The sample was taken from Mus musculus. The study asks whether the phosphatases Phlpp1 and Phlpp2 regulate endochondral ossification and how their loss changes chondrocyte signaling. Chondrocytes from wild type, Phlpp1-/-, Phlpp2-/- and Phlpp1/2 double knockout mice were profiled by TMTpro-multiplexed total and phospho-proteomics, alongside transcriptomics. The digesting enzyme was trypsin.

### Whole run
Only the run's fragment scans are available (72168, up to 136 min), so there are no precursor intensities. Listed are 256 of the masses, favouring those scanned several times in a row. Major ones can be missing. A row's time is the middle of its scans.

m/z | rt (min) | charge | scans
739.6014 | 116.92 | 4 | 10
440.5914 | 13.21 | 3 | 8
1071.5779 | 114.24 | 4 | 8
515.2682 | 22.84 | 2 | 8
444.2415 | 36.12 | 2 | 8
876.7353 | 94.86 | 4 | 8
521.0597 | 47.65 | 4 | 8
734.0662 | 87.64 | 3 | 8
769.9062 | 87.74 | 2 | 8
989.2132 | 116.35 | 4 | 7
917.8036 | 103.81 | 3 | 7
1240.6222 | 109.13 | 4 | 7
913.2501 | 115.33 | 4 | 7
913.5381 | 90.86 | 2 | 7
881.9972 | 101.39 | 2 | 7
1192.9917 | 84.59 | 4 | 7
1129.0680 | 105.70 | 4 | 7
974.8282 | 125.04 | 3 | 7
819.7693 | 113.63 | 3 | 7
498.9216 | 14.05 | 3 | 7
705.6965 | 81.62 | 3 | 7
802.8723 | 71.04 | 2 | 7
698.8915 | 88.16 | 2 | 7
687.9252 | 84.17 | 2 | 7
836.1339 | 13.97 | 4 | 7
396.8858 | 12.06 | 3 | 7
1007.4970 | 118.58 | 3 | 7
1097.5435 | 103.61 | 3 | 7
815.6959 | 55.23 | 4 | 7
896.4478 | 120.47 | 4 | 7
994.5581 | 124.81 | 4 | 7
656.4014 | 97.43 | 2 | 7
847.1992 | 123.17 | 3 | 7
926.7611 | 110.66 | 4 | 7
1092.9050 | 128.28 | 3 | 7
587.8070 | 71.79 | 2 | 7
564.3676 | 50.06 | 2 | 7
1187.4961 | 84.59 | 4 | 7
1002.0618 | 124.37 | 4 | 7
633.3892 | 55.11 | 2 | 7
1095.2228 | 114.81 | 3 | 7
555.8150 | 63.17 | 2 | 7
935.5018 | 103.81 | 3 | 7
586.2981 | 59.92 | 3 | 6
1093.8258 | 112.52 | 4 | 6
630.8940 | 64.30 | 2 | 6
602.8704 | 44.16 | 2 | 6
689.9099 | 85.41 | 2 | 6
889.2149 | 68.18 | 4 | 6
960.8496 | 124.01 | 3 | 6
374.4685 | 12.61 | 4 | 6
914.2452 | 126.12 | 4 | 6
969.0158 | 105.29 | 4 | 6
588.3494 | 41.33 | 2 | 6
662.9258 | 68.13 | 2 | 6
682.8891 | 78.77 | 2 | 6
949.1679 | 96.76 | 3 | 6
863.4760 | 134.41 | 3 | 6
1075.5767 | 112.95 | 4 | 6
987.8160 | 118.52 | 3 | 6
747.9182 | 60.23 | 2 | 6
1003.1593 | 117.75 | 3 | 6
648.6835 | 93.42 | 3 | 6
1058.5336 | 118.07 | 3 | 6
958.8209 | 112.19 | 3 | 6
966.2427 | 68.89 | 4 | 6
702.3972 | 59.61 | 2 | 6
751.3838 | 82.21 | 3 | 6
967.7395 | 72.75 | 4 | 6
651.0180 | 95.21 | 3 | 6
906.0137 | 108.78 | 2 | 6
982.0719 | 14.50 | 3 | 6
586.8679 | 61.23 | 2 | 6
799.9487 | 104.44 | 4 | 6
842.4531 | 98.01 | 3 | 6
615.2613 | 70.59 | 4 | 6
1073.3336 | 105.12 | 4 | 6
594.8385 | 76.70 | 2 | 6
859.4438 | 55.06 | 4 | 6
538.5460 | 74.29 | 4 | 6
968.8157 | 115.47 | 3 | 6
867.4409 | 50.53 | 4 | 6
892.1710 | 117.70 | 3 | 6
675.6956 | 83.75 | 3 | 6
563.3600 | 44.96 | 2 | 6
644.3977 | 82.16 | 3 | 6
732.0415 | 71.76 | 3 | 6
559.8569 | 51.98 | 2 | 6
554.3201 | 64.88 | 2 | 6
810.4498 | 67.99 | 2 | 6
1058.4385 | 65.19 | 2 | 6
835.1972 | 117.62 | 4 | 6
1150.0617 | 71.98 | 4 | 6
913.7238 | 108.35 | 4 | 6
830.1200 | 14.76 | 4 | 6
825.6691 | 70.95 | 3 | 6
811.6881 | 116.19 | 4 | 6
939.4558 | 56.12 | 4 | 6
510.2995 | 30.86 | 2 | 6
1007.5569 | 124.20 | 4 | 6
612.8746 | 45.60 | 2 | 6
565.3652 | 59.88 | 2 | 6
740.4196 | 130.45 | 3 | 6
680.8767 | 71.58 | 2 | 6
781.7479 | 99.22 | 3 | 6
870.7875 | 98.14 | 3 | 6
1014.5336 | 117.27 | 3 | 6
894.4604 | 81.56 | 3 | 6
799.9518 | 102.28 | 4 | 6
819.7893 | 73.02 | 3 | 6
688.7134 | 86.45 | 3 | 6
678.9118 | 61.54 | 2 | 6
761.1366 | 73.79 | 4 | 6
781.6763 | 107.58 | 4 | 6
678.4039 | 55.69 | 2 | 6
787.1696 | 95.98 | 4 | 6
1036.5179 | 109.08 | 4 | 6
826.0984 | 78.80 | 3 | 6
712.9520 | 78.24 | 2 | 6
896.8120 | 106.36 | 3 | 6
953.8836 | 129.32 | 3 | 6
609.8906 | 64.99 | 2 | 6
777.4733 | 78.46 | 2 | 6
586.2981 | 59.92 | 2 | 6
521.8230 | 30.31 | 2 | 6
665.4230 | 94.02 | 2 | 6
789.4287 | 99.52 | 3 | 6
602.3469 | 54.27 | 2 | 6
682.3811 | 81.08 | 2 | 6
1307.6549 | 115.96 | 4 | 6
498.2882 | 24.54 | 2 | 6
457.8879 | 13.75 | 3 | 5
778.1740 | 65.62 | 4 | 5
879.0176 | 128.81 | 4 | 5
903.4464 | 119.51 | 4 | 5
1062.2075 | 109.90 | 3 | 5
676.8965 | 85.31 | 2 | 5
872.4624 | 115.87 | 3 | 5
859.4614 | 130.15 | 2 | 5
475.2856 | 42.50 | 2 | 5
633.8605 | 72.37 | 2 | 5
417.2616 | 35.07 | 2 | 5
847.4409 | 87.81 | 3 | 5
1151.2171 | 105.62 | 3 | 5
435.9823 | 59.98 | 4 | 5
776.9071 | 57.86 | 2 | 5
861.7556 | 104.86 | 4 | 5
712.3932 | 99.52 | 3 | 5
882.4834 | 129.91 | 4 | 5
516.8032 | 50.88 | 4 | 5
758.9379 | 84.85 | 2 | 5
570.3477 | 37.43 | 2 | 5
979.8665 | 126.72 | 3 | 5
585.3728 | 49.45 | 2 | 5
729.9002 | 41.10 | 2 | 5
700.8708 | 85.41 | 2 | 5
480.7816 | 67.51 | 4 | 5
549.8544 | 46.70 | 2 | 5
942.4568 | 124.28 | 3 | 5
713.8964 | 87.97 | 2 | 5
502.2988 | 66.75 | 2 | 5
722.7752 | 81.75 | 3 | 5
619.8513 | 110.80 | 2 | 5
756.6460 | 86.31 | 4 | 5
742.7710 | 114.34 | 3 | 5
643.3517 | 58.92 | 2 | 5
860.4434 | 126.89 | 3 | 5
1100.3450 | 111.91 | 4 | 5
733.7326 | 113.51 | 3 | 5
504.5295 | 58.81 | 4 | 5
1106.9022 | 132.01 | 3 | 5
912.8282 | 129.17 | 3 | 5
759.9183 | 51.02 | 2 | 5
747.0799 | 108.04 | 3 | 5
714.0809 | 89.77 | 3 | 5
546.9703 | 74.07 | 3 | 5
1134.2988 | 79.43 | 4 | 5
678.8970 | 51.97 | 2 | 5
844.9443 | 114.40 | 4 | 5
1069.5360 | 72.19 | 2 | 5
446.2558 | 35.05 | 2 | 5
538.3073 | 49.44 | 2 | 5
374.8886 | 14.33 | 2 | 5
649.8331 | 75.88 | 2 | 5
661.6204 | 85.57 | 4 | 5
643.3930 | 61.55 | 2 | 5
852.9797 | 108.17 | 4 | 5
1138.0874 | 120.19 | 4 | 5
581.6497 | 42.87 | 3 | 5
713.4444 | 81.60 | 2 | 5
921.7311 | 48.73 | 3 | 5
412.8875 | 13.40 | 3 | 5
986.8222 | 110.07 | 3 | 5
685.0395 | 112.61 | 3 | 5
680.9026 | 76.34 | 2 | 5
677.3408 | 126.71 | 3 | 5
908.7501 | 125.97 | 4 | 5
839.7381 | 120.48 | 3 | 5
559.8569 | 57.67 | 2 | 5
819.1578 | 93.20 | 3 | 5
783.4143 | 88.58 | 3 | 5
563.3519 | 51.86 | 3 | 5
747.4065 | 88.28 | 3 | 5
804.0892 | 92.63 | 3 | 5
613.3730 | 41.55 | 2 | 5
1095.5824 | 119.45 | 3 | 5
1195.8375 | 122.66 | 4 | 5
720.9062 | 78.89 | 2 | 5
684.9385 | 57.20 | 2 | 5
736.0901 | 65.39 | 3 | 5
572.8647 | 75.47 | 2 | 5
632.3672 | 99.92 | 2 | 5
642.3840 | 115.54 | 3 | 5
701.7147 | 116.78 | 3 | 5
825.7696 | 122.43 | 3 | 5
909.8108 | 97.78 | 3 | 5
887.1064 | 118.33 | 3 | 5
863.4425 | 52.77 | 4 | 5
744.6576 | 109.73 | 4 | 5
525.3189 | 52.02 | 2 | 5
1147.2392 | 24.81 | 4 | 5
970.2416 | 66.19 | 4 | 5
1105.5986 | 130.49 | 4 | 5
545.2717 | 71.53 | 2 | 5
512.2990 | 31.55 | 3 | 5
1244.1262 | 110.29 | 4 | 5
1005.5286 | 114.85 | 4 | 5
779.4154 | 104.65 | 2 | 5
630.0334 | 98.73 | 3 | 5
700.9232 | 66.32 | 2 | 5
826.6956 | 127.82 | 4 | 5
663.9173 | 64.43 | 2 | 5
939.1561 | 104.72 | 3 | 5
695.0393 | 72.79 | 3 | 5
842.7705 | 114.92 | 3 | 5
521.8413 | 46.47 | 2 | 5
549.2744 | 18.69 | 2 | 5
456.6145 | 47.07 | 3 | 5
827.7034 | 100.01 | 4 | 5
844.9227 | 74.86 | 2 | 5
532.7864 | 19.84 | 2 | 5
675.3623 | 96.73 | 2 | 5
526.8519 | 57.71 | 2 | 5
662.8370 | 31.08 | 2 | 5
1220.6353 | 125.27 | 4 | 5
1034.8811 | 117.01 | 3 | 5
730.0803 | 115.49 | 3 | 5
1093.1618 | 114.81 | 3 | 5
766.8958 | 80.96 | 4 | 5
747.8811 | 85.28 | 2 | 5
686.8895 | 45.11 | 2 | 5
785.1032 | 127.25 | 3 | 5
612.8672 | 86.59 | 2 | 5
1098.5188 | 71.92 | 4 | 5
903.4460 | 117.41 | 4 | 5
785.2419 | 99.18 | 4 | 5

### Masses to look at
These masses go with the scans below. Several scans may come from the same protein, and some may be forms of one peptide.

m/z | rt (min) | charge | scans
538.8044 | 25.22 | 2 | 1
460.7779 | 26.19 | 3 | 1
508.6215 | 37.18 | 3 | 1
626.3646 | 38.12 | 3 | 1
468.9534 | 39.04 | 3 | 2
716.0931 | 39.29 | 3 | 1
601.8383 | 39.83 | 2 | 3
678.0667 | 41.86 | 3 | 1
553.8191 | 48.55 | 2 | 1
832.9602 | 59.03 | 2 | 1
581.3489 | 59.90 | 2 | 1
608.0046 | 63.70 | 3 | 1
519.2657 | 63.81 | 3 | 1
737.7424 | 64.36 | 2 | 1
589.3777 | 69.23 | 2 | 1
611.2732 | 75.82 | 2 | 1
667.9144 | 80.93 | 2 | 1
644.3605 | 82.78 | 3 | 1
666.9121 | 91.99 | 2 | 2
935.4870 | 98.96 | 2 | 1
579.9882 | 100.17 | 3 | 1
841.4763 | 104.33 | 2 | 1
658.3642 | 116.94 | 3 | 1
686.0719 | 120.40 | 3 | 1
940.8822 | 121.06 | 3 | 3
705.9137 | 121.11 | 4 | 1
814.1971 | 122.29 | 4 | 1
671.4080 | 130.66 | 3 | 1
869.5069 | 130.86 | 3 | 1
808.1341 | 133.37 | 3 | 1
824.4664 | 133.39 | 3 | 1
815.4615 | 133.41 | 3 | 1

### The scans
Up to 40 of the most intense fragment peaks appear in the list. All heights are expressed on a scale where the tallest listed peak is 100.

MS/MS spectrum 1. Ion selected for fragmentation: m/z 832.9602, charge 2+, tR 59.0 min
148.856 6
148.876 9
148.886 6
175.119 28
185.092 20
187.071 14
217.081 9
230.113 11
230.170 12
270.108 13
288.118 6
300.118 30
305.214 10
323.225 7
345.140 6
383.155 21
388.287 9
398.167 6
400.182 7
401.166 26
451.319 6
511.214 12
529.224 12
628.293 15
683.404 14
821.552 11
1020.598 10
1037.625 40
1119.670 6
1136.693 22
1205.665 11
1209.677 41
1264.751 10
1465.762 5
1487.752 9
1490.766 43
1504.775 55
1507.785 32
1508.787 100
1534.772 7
Peptide: [Acetyl]-AADTQVSETLK[TMTpro]R
Estimated confidence: confident
Fragment assignments: y6 at 1037.625, b3 at 300.118, y1 at 175.119, b4 at 401.166, y7 at 1136.693, b4-H2O at 383.155, b2 at 185.092, b6 at 628.293, y9 2+ at 683.404, internal ADT-H2O at 270.108, b5-H2O at 511.214, b5 at 529.224, y4 at 821.552, whole tag at 305.214, y8 at 1264.751, y6-NH3 at 1020.598, internal ADT at 288.118, internal DTQ at 345.140, y7-NH3 at 1119.670

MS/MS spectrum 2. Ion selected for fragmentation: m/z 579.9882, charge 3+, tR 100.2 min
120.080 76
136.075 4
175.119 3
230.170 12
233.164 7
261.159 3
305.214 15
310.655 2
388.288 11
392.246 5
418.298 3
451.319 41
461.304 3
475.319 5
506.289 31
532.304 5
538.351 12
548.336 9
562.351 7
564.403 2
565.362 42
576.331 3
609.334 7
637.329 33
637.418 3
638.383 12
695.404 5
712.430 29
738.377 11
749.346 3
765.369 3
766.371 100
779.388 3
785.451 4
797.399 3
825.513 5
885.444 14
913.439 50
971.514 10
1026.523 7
Peptide: [TMTpro]-SNMEFLFNK[TMTpro]
Estimated confidence: confident
Fragment assignments: b4 at 766.371, Imm-F at 120.080, b5 at 913.439, y2 at 565.362, y1 at 451.319, b3 at 637.329, b2 at 506.289, y3 at 712.430, whole tag at 305.214, a5 at 885.444, a4 at 738.377, y2-NH3 at 548.336, internal FL-CO at 233.164, a3 at 609.334, b6 at 1026.523, y4 at 825.513, y3-NH3 at 695.404, b1 at 392.246, b4-NH3 at 749.346, internal FL at 261.159

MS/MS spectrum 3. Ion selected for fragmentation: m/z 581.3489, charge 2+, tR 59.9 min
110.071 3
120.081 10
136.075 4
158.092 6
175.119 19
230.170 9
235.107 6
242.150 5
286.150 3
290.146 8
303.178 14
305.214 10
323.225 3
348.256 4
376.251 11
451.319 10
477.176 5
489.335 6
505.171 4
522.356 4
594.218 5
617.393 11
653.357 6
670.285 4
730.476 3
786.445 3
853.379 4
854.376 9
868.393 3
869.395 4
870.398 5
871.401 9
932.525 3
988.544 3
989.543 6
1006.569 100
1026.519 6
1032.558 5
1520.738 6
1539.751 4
Peptide: [TMTpro]-ALQLEGAR
Estimated confidence: confident
Fragment assignments: y1 at 175.119, y3 at 303.178, b3 at 617.393, b1 at 376.251, whole tag at 305.214, b2 at 489.335, y1-NH3 at 158.092, a1 at 348.256, b4 at 730.476, y3-NH3 at 286.150, y7 at 786.445

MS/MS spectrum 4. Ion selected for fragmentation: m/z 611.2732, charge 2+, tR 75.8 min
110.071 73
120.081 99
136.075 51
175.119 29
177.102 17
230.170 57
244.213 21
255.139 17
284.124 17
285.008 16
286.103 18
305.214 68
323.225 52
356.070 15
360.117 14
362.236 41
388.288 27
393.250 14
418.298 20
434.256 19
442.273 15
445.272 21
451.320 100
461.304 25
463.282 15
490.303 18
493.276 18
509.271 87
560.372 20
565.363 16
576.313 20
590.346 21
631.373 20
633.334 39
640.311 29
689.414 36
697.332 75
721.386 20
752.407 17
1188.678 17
Peptide: [TMTpro]-GM[Oxidation]MGFNNM
Estimated confidence: likely
Competing matches: [TMTpro]-GMM[Oxidation]GFNNM (unlikely)
The fragments leave the site open.
Fragment assignments, assuming the first: Imm-F at 120.081, b2 at 509.271, b4 at 697.332, whole tag at 305.214, b1 at 362.236, b4-CH4SO at 633.334, b3 at 640.311, b2-CH4SO at 445.272, b3-CH4SO at 576.313

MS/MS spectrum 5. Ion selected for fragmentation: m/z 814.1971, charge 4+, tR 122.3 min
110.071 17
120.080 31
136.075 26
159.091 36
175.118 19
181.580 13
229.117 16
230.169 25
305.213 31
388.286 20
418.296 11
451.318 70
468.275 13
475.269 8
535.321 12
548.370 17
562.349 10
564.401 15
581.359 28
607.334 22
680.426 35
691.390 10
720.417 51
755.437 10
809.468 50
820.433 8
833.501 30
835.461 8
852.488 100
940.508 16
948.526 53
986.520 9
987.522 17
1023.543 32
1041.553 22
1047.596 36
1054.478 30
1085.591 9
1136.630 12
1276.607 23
Peptide: [TMTpro]-YIVEMTIWEEEK[TMTpro]ELPPELQIR
Estimated confidence: probable
Fragment assignments: y7 at 852.488, y13-H2O 2+ at 948.526, b4 at 809.468, Imm-W at 159.091, b3 at 680.426, b6-H2O at 1023.543, whole tag at 305.213, b2 at 581.359, Imm-Y at 136.075, b6 at 1041.553, y1 at 175.118, b5 at 940.508, internal VE at 229.117, b1 at 468.275, b7-H2O at 1136.630, internal EK[TMTpro] at 562.349, internal EEK[TMTpro] at 691.390, y6 at 755.437, y7-NH3 at 835.461, internal EEEK[TMTpro] at 820.433

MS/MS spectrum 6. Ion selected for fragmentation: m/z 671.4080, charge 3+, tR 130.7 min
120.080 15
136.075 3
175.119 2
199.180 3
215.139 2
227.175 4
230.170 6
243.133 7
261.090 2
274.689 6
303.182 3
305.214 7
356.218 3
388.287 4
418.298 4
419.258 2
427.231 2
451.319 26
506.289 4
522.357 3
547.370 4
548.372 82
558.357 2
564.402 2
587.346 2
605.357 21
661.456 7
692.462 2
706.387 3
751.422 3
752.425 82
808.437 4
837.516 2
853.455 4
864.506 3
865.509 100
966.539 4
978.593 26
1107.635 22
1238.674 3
Peptide: [TMTpro]-NSVFLIEMLLPK[TMTpro]
Estimated confidence: confident
Fragment assignments: b5 at 865.509, y2 at 548.372, b4 at 752.425, y1 at 451.319, b6 at 978.593, b7 at 1107.635, b3 at 605.357, Imm-F at 120.080, whole tag at 305.214, y3 at 661.456, internal IE at 243.133, y2 2+ at 274.689, b2 at 506.289, internal LI at 227.175, internal LIE at 356.218, b8 at 1238.674, internal LI-CO at 199.180, b3-H2O at 587.346, b1 at 419.258, internal EM at 261.090, a5 at 837.516, internal IE-CO at 215.139

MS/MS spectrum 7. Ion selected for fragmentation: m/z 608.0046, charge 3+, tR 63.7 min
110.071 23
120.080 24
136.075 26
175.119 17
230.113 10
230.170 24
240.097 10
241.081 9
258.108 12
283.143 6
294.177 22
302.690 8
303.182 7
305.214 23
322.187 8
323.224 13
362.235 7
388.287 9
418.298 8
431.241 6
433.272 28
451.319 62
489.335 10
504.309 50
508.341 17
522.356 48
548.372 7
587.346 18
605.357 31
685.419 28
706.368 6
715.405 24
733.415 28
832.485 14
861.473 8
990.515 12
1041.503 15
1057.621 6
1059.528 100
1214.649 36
Peptide: [TMTpro]-GAATQQEFYAK[TMTpro]
Estimated confidence: confident
Fragment assignments: y1 at 451.319, b3 at 504.309, y2 at 522.356, b4 at 605.357, y3 at 685.419, b5 at 733.415, b2 at 433.272, Imm-Y at 136.075, b5-H2O at 715.405, Imm-F at 120.080, whole tag at 305.214, b4-H2O at 587.346, y4 at 832.485, internal QE at 258.108, b7 at 990.515, internal QE-H2O at 240.097, internal TQ at 230.113, b6 at 861.473, b1 at 362.235

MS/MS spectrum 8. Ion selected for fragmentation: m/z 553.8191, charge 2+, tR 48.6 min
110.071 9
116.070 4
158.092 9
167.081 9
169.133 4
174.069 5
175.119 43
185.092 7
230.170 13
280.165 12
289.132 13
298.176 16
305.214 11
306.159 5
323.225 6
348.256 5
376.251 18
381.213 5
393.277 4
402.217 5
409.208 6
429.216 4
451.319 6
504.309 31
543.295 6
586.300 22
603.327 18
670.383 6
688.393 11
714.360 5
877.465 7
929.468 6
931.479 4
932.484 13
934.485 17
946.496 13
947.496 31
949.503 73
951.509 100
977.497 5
Peptide: [TMTpro]-AQPSLMR
Estimated confidence: confident
Fragment assignments: y1 at 175.119, b2 at 504.309, y5-NH3 at 586.300, y5 at 603.327, b1 at 376.251, internal PSL at 298.176, y2-NH3 at 289.132, internal PSL-H2O at 280.165, whole tag at 305.214, b4 at 688.393, y1-NH3 at 158.092, b4-H2O at 670.383, a1 at 348.256, y2 at 306.159, y3-NH3 at 402.217, y6-NH3 at 714.360, internal PSLM at 429.216

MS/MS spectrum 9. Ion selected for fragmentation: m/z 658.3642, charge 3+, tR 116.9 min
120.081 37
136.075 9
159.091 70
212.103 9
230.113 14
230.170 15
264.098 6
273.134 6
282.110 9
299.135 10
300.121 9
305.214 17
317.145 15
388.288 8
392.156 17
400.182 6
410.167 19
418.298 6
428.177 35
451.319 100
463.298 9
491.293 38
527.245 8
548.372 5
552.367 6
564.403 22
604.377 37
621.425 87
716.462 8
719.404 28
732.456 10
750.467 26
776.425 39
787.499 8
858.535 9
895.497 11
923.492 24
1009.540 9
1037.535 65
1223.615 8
Peptide: [TMTpro]-WLN[Deamidated]GFNWEGLK[TMTpro]
Estimated confidence: confident
Fragment assignments: y1 at 451.319, y3 at 621.425, Imm-W at 159.091, b6 at 1037.535, b4 at 776.425, b1 at 491.293, b2 at 604.377, Imm-F at 120.081, b3 at 719.404, y4 at 750.467, b5 at 923.492, y2 at 564.403, whole tag at 305.214, a5 at 895.497, y4-H2O at 732.456, a6 at 1009.540, a1 at 463.298, b7 at 1223.615

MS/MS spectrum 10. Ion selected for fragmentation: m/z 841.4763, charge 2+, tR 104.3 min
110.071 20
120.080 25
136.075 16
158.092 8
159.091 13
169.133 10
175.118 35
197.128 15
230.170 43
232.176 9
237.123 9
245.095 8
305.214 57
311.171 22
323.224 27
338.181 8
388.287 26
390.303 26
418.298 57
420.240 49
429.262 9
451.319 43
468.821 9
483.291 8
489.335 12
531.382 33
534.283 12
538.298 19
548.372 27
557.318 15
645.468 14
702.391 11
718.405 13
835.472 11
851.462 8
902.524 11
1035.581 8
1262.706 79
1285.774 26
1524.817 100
Peptide: [TMTpro]-N[Deamidated]NIALALEVTYR
Estimated confidence: confident
Fragment assignments: y11 at 1262.706, whole tag at 305.214, b1 at 420.240, y1 at 175.118, y4 at 538.298, Imm-Y at 136.075, b4 at 718.405, b2 at 534.283, b6 at 902.524, y9 at 1035.581, y1-NH3 at 158.092, y2 at 338.181, y7 at 851.462

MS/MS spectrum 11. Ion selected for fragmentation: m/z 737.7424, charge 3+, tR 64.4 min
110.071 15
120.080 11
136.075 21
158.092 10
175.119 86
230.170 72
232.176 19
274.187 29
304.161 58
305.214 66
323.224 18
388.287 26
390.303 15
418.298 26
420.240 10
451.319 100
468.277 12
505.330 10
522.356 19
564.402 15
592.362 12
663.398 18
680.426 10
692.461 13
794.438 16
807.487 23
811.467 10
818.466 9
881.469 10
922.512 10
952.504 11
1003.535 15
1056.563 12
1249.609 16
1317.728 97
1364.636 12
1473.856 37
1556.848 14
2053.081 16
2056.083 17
Peptide: [TMTpro]-K[TMTpro]YMEEN[Deamidated]DQLK[TMTpro]
Estimated confidence: probable
Fragment assignments: y1 at 451.319, whole tag at 305.214, y4 at 807.487, Imm-Y at 136.075, y2 at 564.402, y3 at 692.461, y5 at 922.512

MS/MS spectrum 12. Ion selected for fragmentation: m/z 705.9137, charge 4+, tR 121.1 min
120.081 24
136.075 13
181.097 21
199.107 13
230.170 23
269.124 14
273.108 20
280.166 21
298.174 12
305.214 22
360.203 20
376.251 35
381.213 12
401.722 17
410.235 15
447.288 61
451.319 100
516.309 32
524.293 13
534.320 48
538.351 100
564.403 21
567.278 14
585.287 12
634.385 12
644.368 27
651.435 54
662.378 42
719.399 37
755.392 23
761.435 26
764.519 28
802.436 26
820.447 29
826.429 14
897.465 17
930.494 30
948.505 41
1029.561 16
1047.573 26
Peptide: [TMTpro]-AASQGTQVPTVTEGVAAALLLSK[TMTpro]
Estimated confidence: confident
Fragment assignments: y1 at 451.319, y2 at 538.351, b2 at 447.288, y3 at 651.435, b3 at 534.320, b4 at 662.378, b7 at 948.505, b5 at 719.399, b1 at 376.251, b3-H2O at 516.309, b7-H2O at 930.494, b6 at 820.447, y4 at 764.519, b4-H2O at 644.368, b8 at 1047.573, b6-H2O at 802.436, whole tag at 305.214, internal VPT-H2O at 280.166, internal PT-H2O at 181.097, b8-H2O at 1029.561, internal PT at 199.107, internal VPT at 298.174, a4 at 634.385, internal PTVTEG at 585.287

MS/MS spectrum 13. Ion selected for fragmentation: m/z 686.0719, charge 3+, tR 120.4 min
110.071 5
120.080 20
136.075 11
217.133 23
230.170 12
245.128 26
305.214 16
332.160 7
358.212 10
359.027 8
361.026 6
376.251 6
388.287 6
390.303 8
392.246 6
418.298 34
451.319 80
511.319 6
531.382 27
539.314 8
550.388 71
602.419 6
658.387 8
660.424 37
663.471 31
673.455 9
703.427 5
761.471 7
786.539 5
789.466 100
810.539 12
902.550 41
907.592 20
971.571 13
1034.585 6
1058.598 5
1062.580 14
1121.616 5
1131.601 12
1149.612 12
Peptide: [TMTpro]-ILEELC[Carbamidomethyl]SPFIVK[TMTpro]
Estimated confidence: confident
Fragment assignments: b4 at 789.466, y1 at 451.319, y2 at 550.388, b5 at 902.550, b3 at 660.424, b1 at 418.298, y3 at 663.471, b2 at 531.382, internal PF at 245.128, internal PF-CO at 217.133, Imm-F at 120.080, y5 at 907.592, whole tag at 305.214, b6 at 1062.580, b7-H2O at 1131.601, y4 at 810.539, b7 at 1149.612, internal PFI at 358.212, a1 at 390.303, internal SPF at 332.160, a4 at 761.471, a6 at 1034.585, a7 at 1121.616

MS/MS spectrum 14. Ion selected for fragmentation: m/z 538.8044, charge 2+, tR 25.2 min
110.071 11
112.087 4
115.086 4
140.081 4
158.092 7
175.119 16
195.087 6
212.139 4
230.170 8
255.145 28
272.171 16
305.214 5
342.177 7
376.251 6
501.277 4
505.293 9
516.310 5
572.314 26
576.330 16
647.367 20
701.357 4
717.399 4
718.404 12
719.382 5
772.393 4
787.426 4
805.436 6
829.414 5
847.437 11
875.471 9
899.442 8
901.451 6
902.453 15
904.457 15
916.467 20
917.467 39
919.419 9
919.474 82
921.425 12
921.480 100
Peptide: [TMTpro]-AEAAASPR
Estimated confidence: confident
Fragment assignments: y2-NH3 at 255.145, y6 at 572.314, b4 at 647.367, y2 at 272.171, b3 at 576.330, y1 at 175.119, b5 at 718.404, b2 at 505.293, y3-NH3 at 342.177, y1-NH3 at 158.092, b6 at 805.436, b1 at 376.251, whole tag at 305.214, y7 at 701.357, Imm-R-NH3 at 112.087, b6-H2O at 787.426, y5 at 501.277

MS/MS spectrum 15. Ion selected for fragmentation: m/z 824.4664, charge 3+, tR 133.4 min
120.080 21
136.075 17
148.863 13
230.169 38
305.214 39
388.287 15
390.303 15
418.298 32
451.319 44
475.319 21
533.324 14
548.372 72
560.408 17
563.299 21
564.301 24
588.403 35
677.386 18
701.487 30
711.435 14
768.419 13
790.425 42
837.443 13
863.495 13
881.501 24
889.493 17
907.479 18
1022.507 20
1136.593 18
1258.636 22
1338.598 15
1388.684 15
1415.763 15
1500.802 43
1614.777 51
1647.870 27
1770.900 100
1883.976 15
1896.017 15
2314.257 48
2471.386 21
Peptide: [TMTpro]-LGLIPEEFFQFLYPK[TMTpro] with a sodium ion in place of a proton (+21.982 Da); the site is not settled
Estimated confidence: probable
Fragment assignments: y11 at 1770.900, y2 at 548.372, y1 at 451.319, b10 at 1500.802, whole tag at 305.214, b3 at 588.403, b1 at 418.298, b4 at 701.487, b11 at 1647.870, b2 at 475.319, prec at 2471.386, Imm-F at 120.080, a3 at 560.408, Imm-Y at 136.075, y12 at 1883.976, a1 at 390.303, y3 at 711.435

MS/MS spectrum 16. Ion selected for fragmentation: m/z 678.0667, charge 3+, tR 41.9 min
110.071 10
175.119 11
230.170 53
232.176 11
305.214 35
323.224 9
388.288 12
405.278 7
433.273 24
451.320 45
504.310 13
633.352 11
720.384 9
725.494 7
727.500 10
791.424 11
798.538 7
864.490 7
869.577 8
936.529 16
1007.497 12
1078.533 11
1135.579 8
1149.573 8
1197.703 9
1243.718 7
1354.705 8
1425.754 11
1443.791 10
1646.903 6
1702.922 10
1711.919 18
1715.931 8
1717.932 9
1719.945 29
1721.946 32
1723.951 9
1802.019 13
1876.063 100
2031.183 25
Peptide: [TMTpro]-QAESASEAAK[TMTpro]K[TMTpro]
Estimated confidence: confident
Fragment assignments: y1 at 451.320, whole tag at 305.214, b1 at 433.273, b2 at 504.310, b7 at 1007.497, b5 at 791.424, b3 at 633.352, b8 at 1078.533, b4 at 720.384, b9 at 1149.573, a1 at 405.278

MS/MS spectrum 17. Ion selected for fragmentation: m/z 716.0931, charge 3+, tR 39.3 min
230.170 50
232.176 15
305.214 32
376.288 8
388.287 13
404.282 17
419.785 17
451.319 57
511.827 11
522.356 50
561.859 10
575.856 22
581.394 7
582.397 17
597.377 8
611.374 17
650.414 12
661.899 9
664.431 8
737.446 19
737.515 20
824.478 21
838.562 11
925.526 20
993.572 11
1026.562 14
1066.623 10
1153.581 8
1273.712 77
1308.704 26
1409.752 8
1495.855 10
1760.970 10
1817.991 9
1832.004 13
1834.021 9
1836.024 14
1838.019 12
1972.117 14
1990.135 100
Peptide: [TMTpro]-K[TMTpro]TPSQATSSQAK[TMTpro]
Estimated confidence: confident
Fragment assignments: y1 at 451.319, y2 at 522.356, whole tag at 305.214, y10 at 1308.704, b5 2+ at 575.856, y5 at 824.478, b1 at 737.515, y6 at 925.526, y4 at 737.446, b2 2+ at 419.785, b6 2+ at 611.374, y3 at 650.414, b2 at 838.562, b4 2+ at 511.827, b7 2+ at 661.899, y11 at 1409.752

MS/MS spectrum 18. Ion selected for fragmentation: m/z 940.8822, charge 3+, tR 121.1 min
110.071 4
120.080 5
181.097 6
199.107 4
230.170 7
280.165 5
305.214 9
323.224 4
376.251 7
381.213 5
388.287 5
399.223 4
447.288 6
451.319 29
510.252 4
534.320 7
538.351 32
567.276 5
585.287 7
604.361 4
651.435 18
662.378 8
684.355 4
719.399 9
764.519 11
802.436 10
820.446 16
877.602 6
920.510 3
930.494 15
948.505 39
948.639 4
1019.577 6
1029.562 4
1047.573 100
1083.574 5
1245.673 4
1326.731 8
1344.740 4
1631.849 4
Same neutral mass as scan 12, at another charge and at about the same time. The peaks in common include that scan's b5, b6, b7, b8, y1, y2, y3 and y4.
Peptide: [TMTpro]-AASQGTQVPTVTEGVAAALLLSK[TMTpro]
Estimated confidence: confident
Fragment assignments: b8 at 1047.573, b7 at 948.505, y2 at 538.351, y1 at 451.319, y3 at 651.435, b6 at 820.446, b7-H2O at 930.494, y4 at 764.519, b6-H2O at 802.436, whole tag at 305.214, b5 at 719.399, b11-H2O at 1326.731, b4 at 662.378, internal PTVTEG at 585.287, b3 at 534.320, b1 at 376.251, y5 at 877.602, a8 at 1019.577, internal PT-H2O at 181.097, b2 at 447.288, b8-H2O at 1029.562, b11 at 1344.740, b10 at 1245.673, b14 at 1631.849, internal PT at 199.107, internal PTVT at 399.223, y6 at 948.639, a7 at 920.510

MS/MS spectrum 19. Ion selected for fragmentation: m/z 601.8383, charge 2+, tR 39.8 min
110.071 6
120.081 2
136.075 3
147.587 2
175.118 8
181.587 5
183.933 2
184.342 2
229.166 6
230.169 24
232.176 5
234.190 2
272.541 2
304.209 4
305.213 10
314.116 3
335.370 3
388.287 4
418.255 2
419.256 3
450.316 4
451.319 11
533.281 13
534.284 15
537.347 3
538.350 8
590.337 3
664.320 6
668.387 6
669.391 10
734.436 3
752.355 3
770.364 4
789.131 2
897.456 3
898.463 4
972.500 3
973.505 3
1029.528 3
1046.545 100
Peptide: none found

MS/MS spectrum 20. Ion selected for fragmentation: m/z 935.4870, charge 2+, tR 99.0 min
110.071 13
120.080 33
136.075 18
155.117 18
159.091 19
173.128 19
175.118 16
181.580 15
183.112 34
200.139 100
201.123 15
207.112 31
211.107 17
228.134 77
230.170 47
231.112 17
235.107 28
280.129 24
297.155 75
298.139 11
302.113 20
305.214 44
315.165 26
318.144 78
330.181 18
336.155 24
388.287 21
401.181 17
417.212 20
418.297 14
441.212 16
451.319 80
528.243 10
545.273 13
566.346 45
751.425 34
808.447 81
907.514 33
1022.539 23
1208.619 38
Peptide: NISFTVWDVGGQDK[TMTpro]
Estimated confidence: confident
Fragment assignments: a2 at 200.139, y5 at 808.447, y1 at 451.319, internal SFT-H2O at 318.144, b2 at 228.134, b3-H2O at 297.155, y2 at 566.346, whole tag at 305.214, y8 at 1208.619, internal IS-H2O at 183.112, y4 at 751.425, Imm-F at 120.080, y6 at 907.514, internal SF-CO at 207.112, internal SF at 235.107, b3 at 315.165, internal SFT at 336.155, y7 at 1022.539, internal WD at 302.113, Imm-W at 159.091, internal IS-CO at 173.128, internal VWD at 401.181, b2-NH3 at 211.107, internal IS at 201.123, b5-H2O at 545.273, b3-NH3 at 298.139

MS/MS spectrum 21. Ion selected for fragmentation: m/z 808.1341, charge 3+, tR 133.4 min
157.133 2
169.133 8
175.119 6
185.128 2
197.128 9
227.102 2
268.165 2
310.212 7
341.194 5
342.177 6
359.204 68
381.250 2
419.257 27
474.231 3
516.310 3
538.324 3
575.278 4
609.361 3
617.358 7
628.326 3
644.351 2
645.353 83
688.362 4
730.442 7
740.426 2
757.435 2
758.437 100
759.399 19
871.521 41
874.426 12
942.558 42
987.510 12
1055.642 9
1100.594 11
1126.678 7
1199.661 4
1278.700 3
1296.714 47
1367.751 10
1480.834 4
Peptide: [TMTpro]-NPEILAIAPVLLDALTDPSR
Estimated confidence: confident
Fragment assignments: b4 at 758.437, b3 at 645.353, y3 at 359.204, y12 at 1296.714, b6 at 942.558, b5 at 871.521, b1 at 419.257, y7 at 759.399, y8 at 874.426, y9 at 987.510, y10 at 1100.594, y13 at 1367.751, internal PV at 197.128, b7 at 1055.642, internal PV-CO at 169.133, a3 at 617.358, internal PVL at 310.212, a4 at 730.442, b8 at 1126.678, y1 at 175.119, y3-NH3 at 342.177, y3-H2O at 341.194, y6 at 688.362, y11 at 1199.661, y14 at 1480.834, y5 at 575.278, internal PVLLD at 538.324, internal PVLLDA at 609.361, b2 at 516.310, y4 at 474.231, b3-NH3 at 628.326, y12-H2O at 1278.700, internal LA at 185.128, b4-H2O at 740.426, internal APV at 268.165, internal LA-CO at 157.133, internal PE at 227.102, internal IAPV at 381.250

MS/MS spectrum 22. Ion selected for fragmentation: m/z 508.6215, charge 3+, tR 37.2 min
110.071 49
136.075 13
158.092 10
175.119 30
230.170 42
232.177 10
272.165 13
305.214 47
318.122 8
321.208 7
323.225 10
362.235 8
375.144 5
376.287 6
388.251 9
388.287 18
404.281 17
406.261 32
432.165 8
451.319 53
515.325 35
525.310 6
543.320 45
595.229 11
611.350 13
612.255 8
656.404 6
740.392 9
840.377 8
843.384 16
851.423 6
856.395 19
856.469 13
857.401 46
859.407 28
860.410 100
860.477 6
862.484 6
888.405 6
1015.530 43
Peptide: [TMTpro]-THIQEC[Carbamidomethyl]K[TMTpro]
Estimated confidence: confident
Fragment assignments: y1 at 451.319, Imm-H at 110.071, whole tag at 305.214, b2 at 543.320, a2 at 515.325, b1 at 406.261, b2 2+ at 272.165, y2 at 611.350, y3 at 740.392, b2-H2O at 525.310, y4-NH3 at 851.423, b3 at 656.404

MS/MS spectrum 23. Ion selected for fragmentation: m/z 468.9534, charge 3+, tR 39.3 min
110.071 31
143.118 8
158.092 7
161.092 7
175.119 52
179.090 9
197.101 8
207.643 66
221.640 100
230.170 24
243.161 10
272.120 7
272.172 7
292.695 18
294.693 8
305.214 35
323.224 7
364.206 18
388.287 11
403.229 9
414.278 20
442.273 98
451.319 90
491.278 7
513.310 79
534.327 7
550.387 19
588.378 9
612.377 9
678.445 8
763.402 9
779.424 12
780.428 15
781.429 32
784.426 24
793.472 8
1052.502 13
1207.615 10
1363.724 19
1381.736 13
Peptide: [TMTpro]-HAVDGAVK[TMTpro]
Estimated confidence: confident
Fragment assignments: b1 2+ at 221.640, b1 at 442.273, y1 at 451.319, b2 at 513.310, whole tag at 305.214, Imm-H at 110.071, b5 at 784.426, a1 at 414.278, y2 at 550.387, b4 2+ at 364.206, b3 at 612.377, y4 at 678.445, y5 at 793.472

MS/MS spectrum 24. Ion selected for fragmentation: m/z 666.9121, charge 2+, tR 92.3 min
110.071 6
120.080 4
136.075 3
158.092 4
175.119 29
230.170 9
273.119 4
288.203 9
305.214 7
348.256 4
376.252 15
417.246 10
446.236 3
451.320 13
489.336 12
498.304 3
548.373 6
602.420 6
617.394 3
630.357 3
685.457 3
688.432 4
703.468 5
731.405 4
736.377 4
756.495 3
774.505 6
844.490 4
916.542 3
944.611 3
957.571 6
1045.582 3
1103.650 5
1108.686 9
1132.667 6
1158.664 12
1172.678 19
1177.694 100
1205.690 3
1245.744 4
Peptide: [TMTpro]-AIITALGVDR
Estimated confidence: confident
Fragment assignments: y1 at 175.119, b1 at 376.252, b2 at 489.336, whole tag at 305.214, b5 at 774.505, b3 at 602.420, y9 at 957.571, b4 at 703.468, y2-NH3 at 273.119, y1-NH3 at 158.092, y8 at 844.490, y7 at 731.405, a1 at 348.256, b7 at 944.611, y6 at 630.357, y4 at 446.236, b4-H2O at 685.457, b5-H2O at 756.495

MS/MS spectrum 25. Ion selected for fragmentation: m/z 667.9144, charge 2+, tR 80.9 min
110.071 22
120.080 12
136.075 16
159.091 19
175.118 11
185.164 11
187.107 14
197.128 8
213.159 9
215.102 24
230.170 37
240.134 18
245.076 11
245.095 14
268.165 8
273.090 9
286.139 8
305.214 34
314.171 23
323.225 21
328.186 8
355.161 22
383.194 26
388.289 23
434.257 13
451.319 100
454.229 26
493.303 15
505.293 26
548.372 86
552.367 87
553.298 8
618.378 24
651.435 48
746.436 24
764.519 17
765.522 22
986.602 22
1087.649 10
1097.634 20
Peptide: VDVASVIVTK[TMTpro]
Estimated confidence: confident
Fragment assignments: y1 at 451.319, y2 at 552.367, y3 at 651.435, whole tag at 305.214, b5-H2O at 454.229, b2 at 215.102, y9 2+ at 618.378, b3 at 314.171, y4 at 764.519, a2 at 187.107, b6-H2O at 553.298, internal DVA at 286.139

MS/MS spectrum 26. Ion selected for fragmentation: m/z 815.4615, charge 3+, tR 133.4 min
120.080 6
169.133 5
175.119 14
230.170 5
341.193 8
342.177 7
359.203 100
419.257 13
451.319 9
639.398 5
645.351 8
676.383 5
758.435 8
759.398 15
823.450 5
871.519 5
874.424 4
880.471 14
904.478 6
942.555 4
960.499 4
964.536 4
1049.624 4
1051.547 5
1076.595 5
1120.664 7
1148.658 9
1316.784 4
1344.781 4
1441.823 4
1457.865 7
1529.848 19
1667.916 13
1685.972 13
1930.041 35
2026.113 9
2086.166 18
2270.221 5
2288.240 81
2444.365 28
Peptide: no peptide assigned

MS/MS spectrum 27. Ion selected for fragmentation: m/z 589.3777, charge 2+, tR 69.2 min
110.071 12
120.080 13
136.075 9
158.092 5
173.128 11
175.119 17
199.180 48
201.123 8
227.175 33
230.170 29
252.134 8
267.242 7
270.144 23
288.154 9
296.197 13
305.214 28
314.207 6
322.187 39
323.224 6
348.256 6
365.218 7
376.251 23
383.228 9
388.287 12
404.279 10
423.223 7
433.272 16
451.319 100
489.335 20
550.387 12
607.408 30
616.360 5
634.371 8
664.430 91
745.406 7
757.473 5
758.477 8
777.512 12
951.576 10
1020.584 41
Peptide: LLSSLGGVK[TMTpro]
Estimated confidence: confident
Fragment assignments: y1 at 451.319, y4 at 664.430, a2 at 199.180, b2 at 227.175, y3 at 607.408, whole tag at 305.214, internal LSS-H2O at 270.144, b3-H2O at 296.197, y5 at 777.512, y2 at 550.387, internal LS-CO at 173.128, y7 at 951.576, b4-H2O at 383.228, internal LSS at 288.154, internal LS at 201.123, b3 at 314.207

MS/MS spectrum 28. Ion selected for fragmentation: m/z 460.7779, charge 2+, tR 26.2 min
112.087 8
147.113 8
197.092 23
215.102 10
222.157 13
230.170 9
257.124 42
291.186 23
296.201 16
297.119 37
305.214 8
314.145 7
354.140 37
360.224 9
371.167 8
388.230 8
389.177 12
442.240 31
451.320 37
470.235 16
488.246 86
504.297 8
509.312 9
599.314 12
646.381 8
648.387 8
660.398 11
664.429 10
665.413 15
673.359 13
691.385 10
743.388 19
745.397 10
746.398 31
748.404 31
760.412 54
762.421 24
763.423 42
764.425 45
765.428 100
Peptide: unassigned

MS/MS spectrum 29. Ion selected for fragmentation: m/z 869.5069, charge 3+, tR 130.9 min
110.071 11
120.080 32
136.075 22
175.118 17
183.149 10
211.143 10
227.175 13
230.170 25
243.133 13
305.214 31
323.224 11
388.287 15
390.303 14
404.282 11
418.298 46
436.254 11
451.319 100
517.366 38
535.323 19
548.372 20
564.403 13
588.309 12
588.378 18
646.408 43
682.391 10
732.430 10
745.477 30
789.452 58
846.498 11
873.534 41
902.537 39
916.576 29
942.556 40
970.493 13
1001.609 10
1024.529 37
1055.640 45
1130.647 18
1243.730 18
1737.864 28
Peptide: [TMTpro]-LVEVQC[Trioxidation]LLLLEVLGGSHK[TMTpro]
Estimated confidence: probable
Fragment assignments: y1 at 451.319, y5 at 789.452, b1 at 418.298, b3 at 646.408, b5 at 873.534, y6 at 902.537, b2 at 517.366, b6 at 1024.529, whole tag at 305.214, b4 at 745.477, y2 at 588.378, y8 at 1130.647, y9 at 1243.730, a1 at 390.303, internal LL at 227.175, internal LE at 243.133, Imm-H at 110.071, y7 at 1001.609, y4 at 732.430

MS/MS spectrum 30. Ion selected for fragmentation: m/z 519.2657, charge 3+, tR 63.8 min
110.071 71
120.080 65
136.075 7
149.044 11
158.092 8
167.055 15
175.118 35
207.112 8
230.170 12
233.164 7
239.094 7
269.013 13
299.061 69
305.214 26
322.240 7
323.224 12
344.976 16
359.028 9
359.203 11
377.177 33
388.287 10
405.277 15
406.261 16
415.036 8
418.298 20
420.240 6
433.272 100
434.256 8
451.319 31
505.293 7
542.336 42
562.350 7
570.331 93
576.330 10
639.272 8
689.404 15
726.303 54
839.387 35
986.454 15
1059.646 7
Peptide: [TMTpro]-QHFISFDSDR
Estimated confidence: confident
Fragment assignments: b1 at 433.272, b2 at 570.331, Imm-H at 110.071, Imm-F at 120.080, y6 at 726.303, a2 at 542.336, y1 at 175.118, y7 at 839.387, y3 at 377.177, whole tag at 305.214, y8 at 986.454, a1 at 405.277, a3 at 689.404, b3 2+ at 359.203, y5 at 639.272, y1-NH3 at 158.092

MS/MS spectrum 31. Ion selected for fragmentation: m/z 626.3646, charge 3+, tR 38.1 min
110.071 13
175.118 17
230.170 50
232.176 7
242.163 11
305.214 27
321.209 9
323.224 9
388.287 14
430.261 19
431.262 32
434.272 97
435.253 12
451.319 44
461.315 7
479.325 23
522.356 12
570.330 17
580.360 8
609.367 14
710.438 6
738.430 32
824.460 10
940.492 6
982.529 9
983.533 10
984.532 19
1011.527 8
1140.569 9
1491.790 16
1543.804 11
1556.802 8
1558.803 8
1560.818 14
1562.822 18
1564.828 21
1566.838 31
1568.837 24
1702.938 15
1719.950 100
Peptide: [TMTpro]-K[TMTpro]EASDGTEK[TMTpro]
Estimated confidence: confident
Fragment assignments: y1 at 451.319, y4 at 738.430, whole tag at 305.214, b5 2+ at 570.330, y8 at 1140.569, y2 at 580.360, y7 at 1011.527, y6 at 940.492

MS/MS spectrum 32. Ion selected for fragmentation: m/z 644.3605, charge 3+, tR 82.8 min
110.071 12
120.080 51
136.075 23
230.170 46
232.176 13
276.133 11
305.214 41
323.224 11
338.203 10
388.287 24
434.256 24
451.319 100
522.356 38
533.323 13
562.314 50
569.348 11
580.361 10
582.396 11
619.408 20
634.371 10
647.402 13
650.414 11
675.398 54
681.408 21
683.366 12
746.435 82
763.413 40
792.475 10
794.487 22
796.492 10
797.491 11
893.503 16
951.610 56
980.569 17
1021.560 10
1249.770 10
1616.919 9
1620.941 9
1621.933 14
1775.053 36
Peptide: [TMTpro]-EQLAFQMEQAK[TMTpro]
Estimated confidence: probable
Fragment assignments: y1 at 451.319, b4 at 746.435, b3 at 675.398, Imm-F at 120.080, b2 at 562.314, whole tag at 305.214, y2 at 522.356, b1 at 434.256, b5 at 893.503, a3 at 647.402, internal FQ at 276.133, y3 at 650.414, b6 at 1021.560

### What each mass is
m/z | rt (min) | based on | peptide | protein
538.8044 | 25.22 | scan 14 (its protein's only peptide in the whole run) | [TMTpro]-AEAAASPR | Ccdc8 (rests on one peptide)
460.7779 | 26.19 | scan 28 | no label | -
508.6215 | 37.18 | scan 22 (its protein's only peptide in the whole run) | [TMTpro]-THIQEC[Carbamidomethyl]K[TMTpro] | Mcoln1 (rests on one peptide)
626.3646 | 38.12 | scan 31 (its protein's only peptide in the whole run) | [TMTpro]-K[TMTpro]EASDGTEK[TMTpro] | Ppfibp1 (rests on one peptide)
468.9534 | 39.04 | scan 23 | [TMTpro]-HAVDGAVK[TMTpro] | Gcn1
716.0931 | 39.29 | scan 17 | [TMTpro]-K[TMTpro]TPSQATSSQAK[TMTpro] | Mboat7
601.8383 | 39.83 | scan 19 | no label | -
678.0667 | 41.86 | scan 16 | [TMTpro]-QAESASEAAK[TMTpro]K[TMTpro] | Bcap31
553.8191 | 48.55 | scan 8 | [TMTpro]-AQPSLMR | Hip1r
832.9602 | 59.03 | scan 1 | [Acetyl]-AADTQVSETLK[TMTpro]R | Gcn1
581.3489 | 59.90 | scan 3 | [TMTpro]-ALQLEGAR | Hip1r
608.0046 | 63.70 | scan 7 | [TMTpro]-GAATQQEFYAK[TMTpro] | Hip1r
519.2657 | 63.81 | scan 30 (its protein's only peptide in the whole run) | [TMTpro]-QHFISFDSDR | Sri (rests on one peptide)
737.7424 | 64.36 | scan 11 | [TMTpro]-K[TMTpro]YMEEN[Deamidated]DQLK[TMTpro] | Bcap31
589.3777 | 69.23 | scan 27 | LLSSLGGVK[TMTpro] | Gcn1
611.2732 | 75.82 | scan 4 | [TMTpro]-GM[Oxidation]MGFNNM (site uncertain) | Srp54
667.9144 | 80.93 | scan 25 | VDVASVIVTK[TMTpro] | Srp54
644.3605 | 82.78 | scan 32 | [TMTpro]-EQLAFQMEQAK[TMTpro] | Hip1r
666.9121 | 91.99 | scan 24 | [TMTpro]-AIITALGVDR | Gcn1
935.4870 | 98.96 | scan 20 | NISFTVWDVGGQDK[TMTpro] | Arf1 (or a close relative)
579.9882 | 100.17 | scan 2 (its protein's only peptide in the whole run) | [TMTpro]-SNMEFLFNK[TMTpro] | Magt1 (rests on one peptide)
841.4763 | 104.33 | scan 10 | [TMTpro]-N[Deamidated]NIALALEVTYR | Atp5pb
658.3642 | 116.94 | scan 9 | [TMTpro]-WLN[Deamidated]GFNWEGLK[TMTpro] | Prkg2
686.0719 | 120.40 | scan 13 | [TMTpro]-ILEELC[Carbamidomethyl]SPFIVK[TMTpro] | Prkg2
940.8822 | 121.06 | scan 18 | [TMTpro]-AASQGTQVPTVTEGVAAALLLSK[TMTpro] | Gcn1
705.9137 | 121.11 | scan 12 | [TMTpro]-AASQGTQVPTVTEGVAAALLLSK[TMTpro] | Gcn1
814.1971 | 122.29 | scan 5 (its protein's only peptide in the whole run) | [TMTpro]-YIVEMTIWEEEK[TMTpro]ELPPELQIR | Ubr1 (rests on one peptide)
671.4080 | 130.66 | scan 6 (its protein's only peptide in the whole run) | [TMTpro]-NSVFLIEMLLPK[TMTpro] | Aoc1 (rests on one peptide)
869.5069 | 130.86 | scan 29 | [TMTpro]-LVEVQC[Trioxidation]LLLLEVLGGSHK[TMTpro] | Gcn1
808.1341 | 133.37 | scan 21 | [TMTpro]-NPEILAIAPVLLDALTDPSR | Gcn1
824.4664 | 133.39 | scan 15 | [TMTpro]-LGLIPEEFFQFLYPK[TMTpro] plus a sodium ion in place of a proton (+21.982 Da), site not determined | Atp5pb
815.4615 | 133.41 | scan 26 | no label | -

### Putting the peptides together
- Scans 1, 12, 18, 21, 23, 24, 27 and 29: 7 peptides of Stalled ribosome sensor GCN1 (Gcn1, E9PVA8). These scans cover residues 2-13, 142-167, 476-498, 591-599, 1571-1590 and 1872-1881 of its 2671 residues.
- Scans 3, 7, 8 and 32: 4 peptides of Huntingtin-interacting protein 1-related protein (Hip1r, Q9JKY5). These scans cover residues 421-428, 490-500, 748-754 and 854-864 of its 1068 residues.
- Scans 4 and 25: 2 peptides of Signal recognition particle subunit SRP54 (Srp54, P14576). These scans cover residues 240-249 and 497-504 of its 504 residues.
- Scans 9 and 13: 2 peptides of cGMP-dependent protein kinase 2 (Prkg2, Q61410). These scans cover residues 504-515 and 710-720 of its 762 residues.
- Scans 10 and 15: 2 peptides of ATP synthase peripheral stalk subunit b, mitochondrial (Atp5pb, Q9CQQ7). These scans cover residues 56-70 and 172-183 of its 256 residues.
- Scans 11 and 16: 2 peptides of B-cell receptor-associated protein 31 (Bcap31, Q61335). These scans cover residues 139-158 of its 245 residues.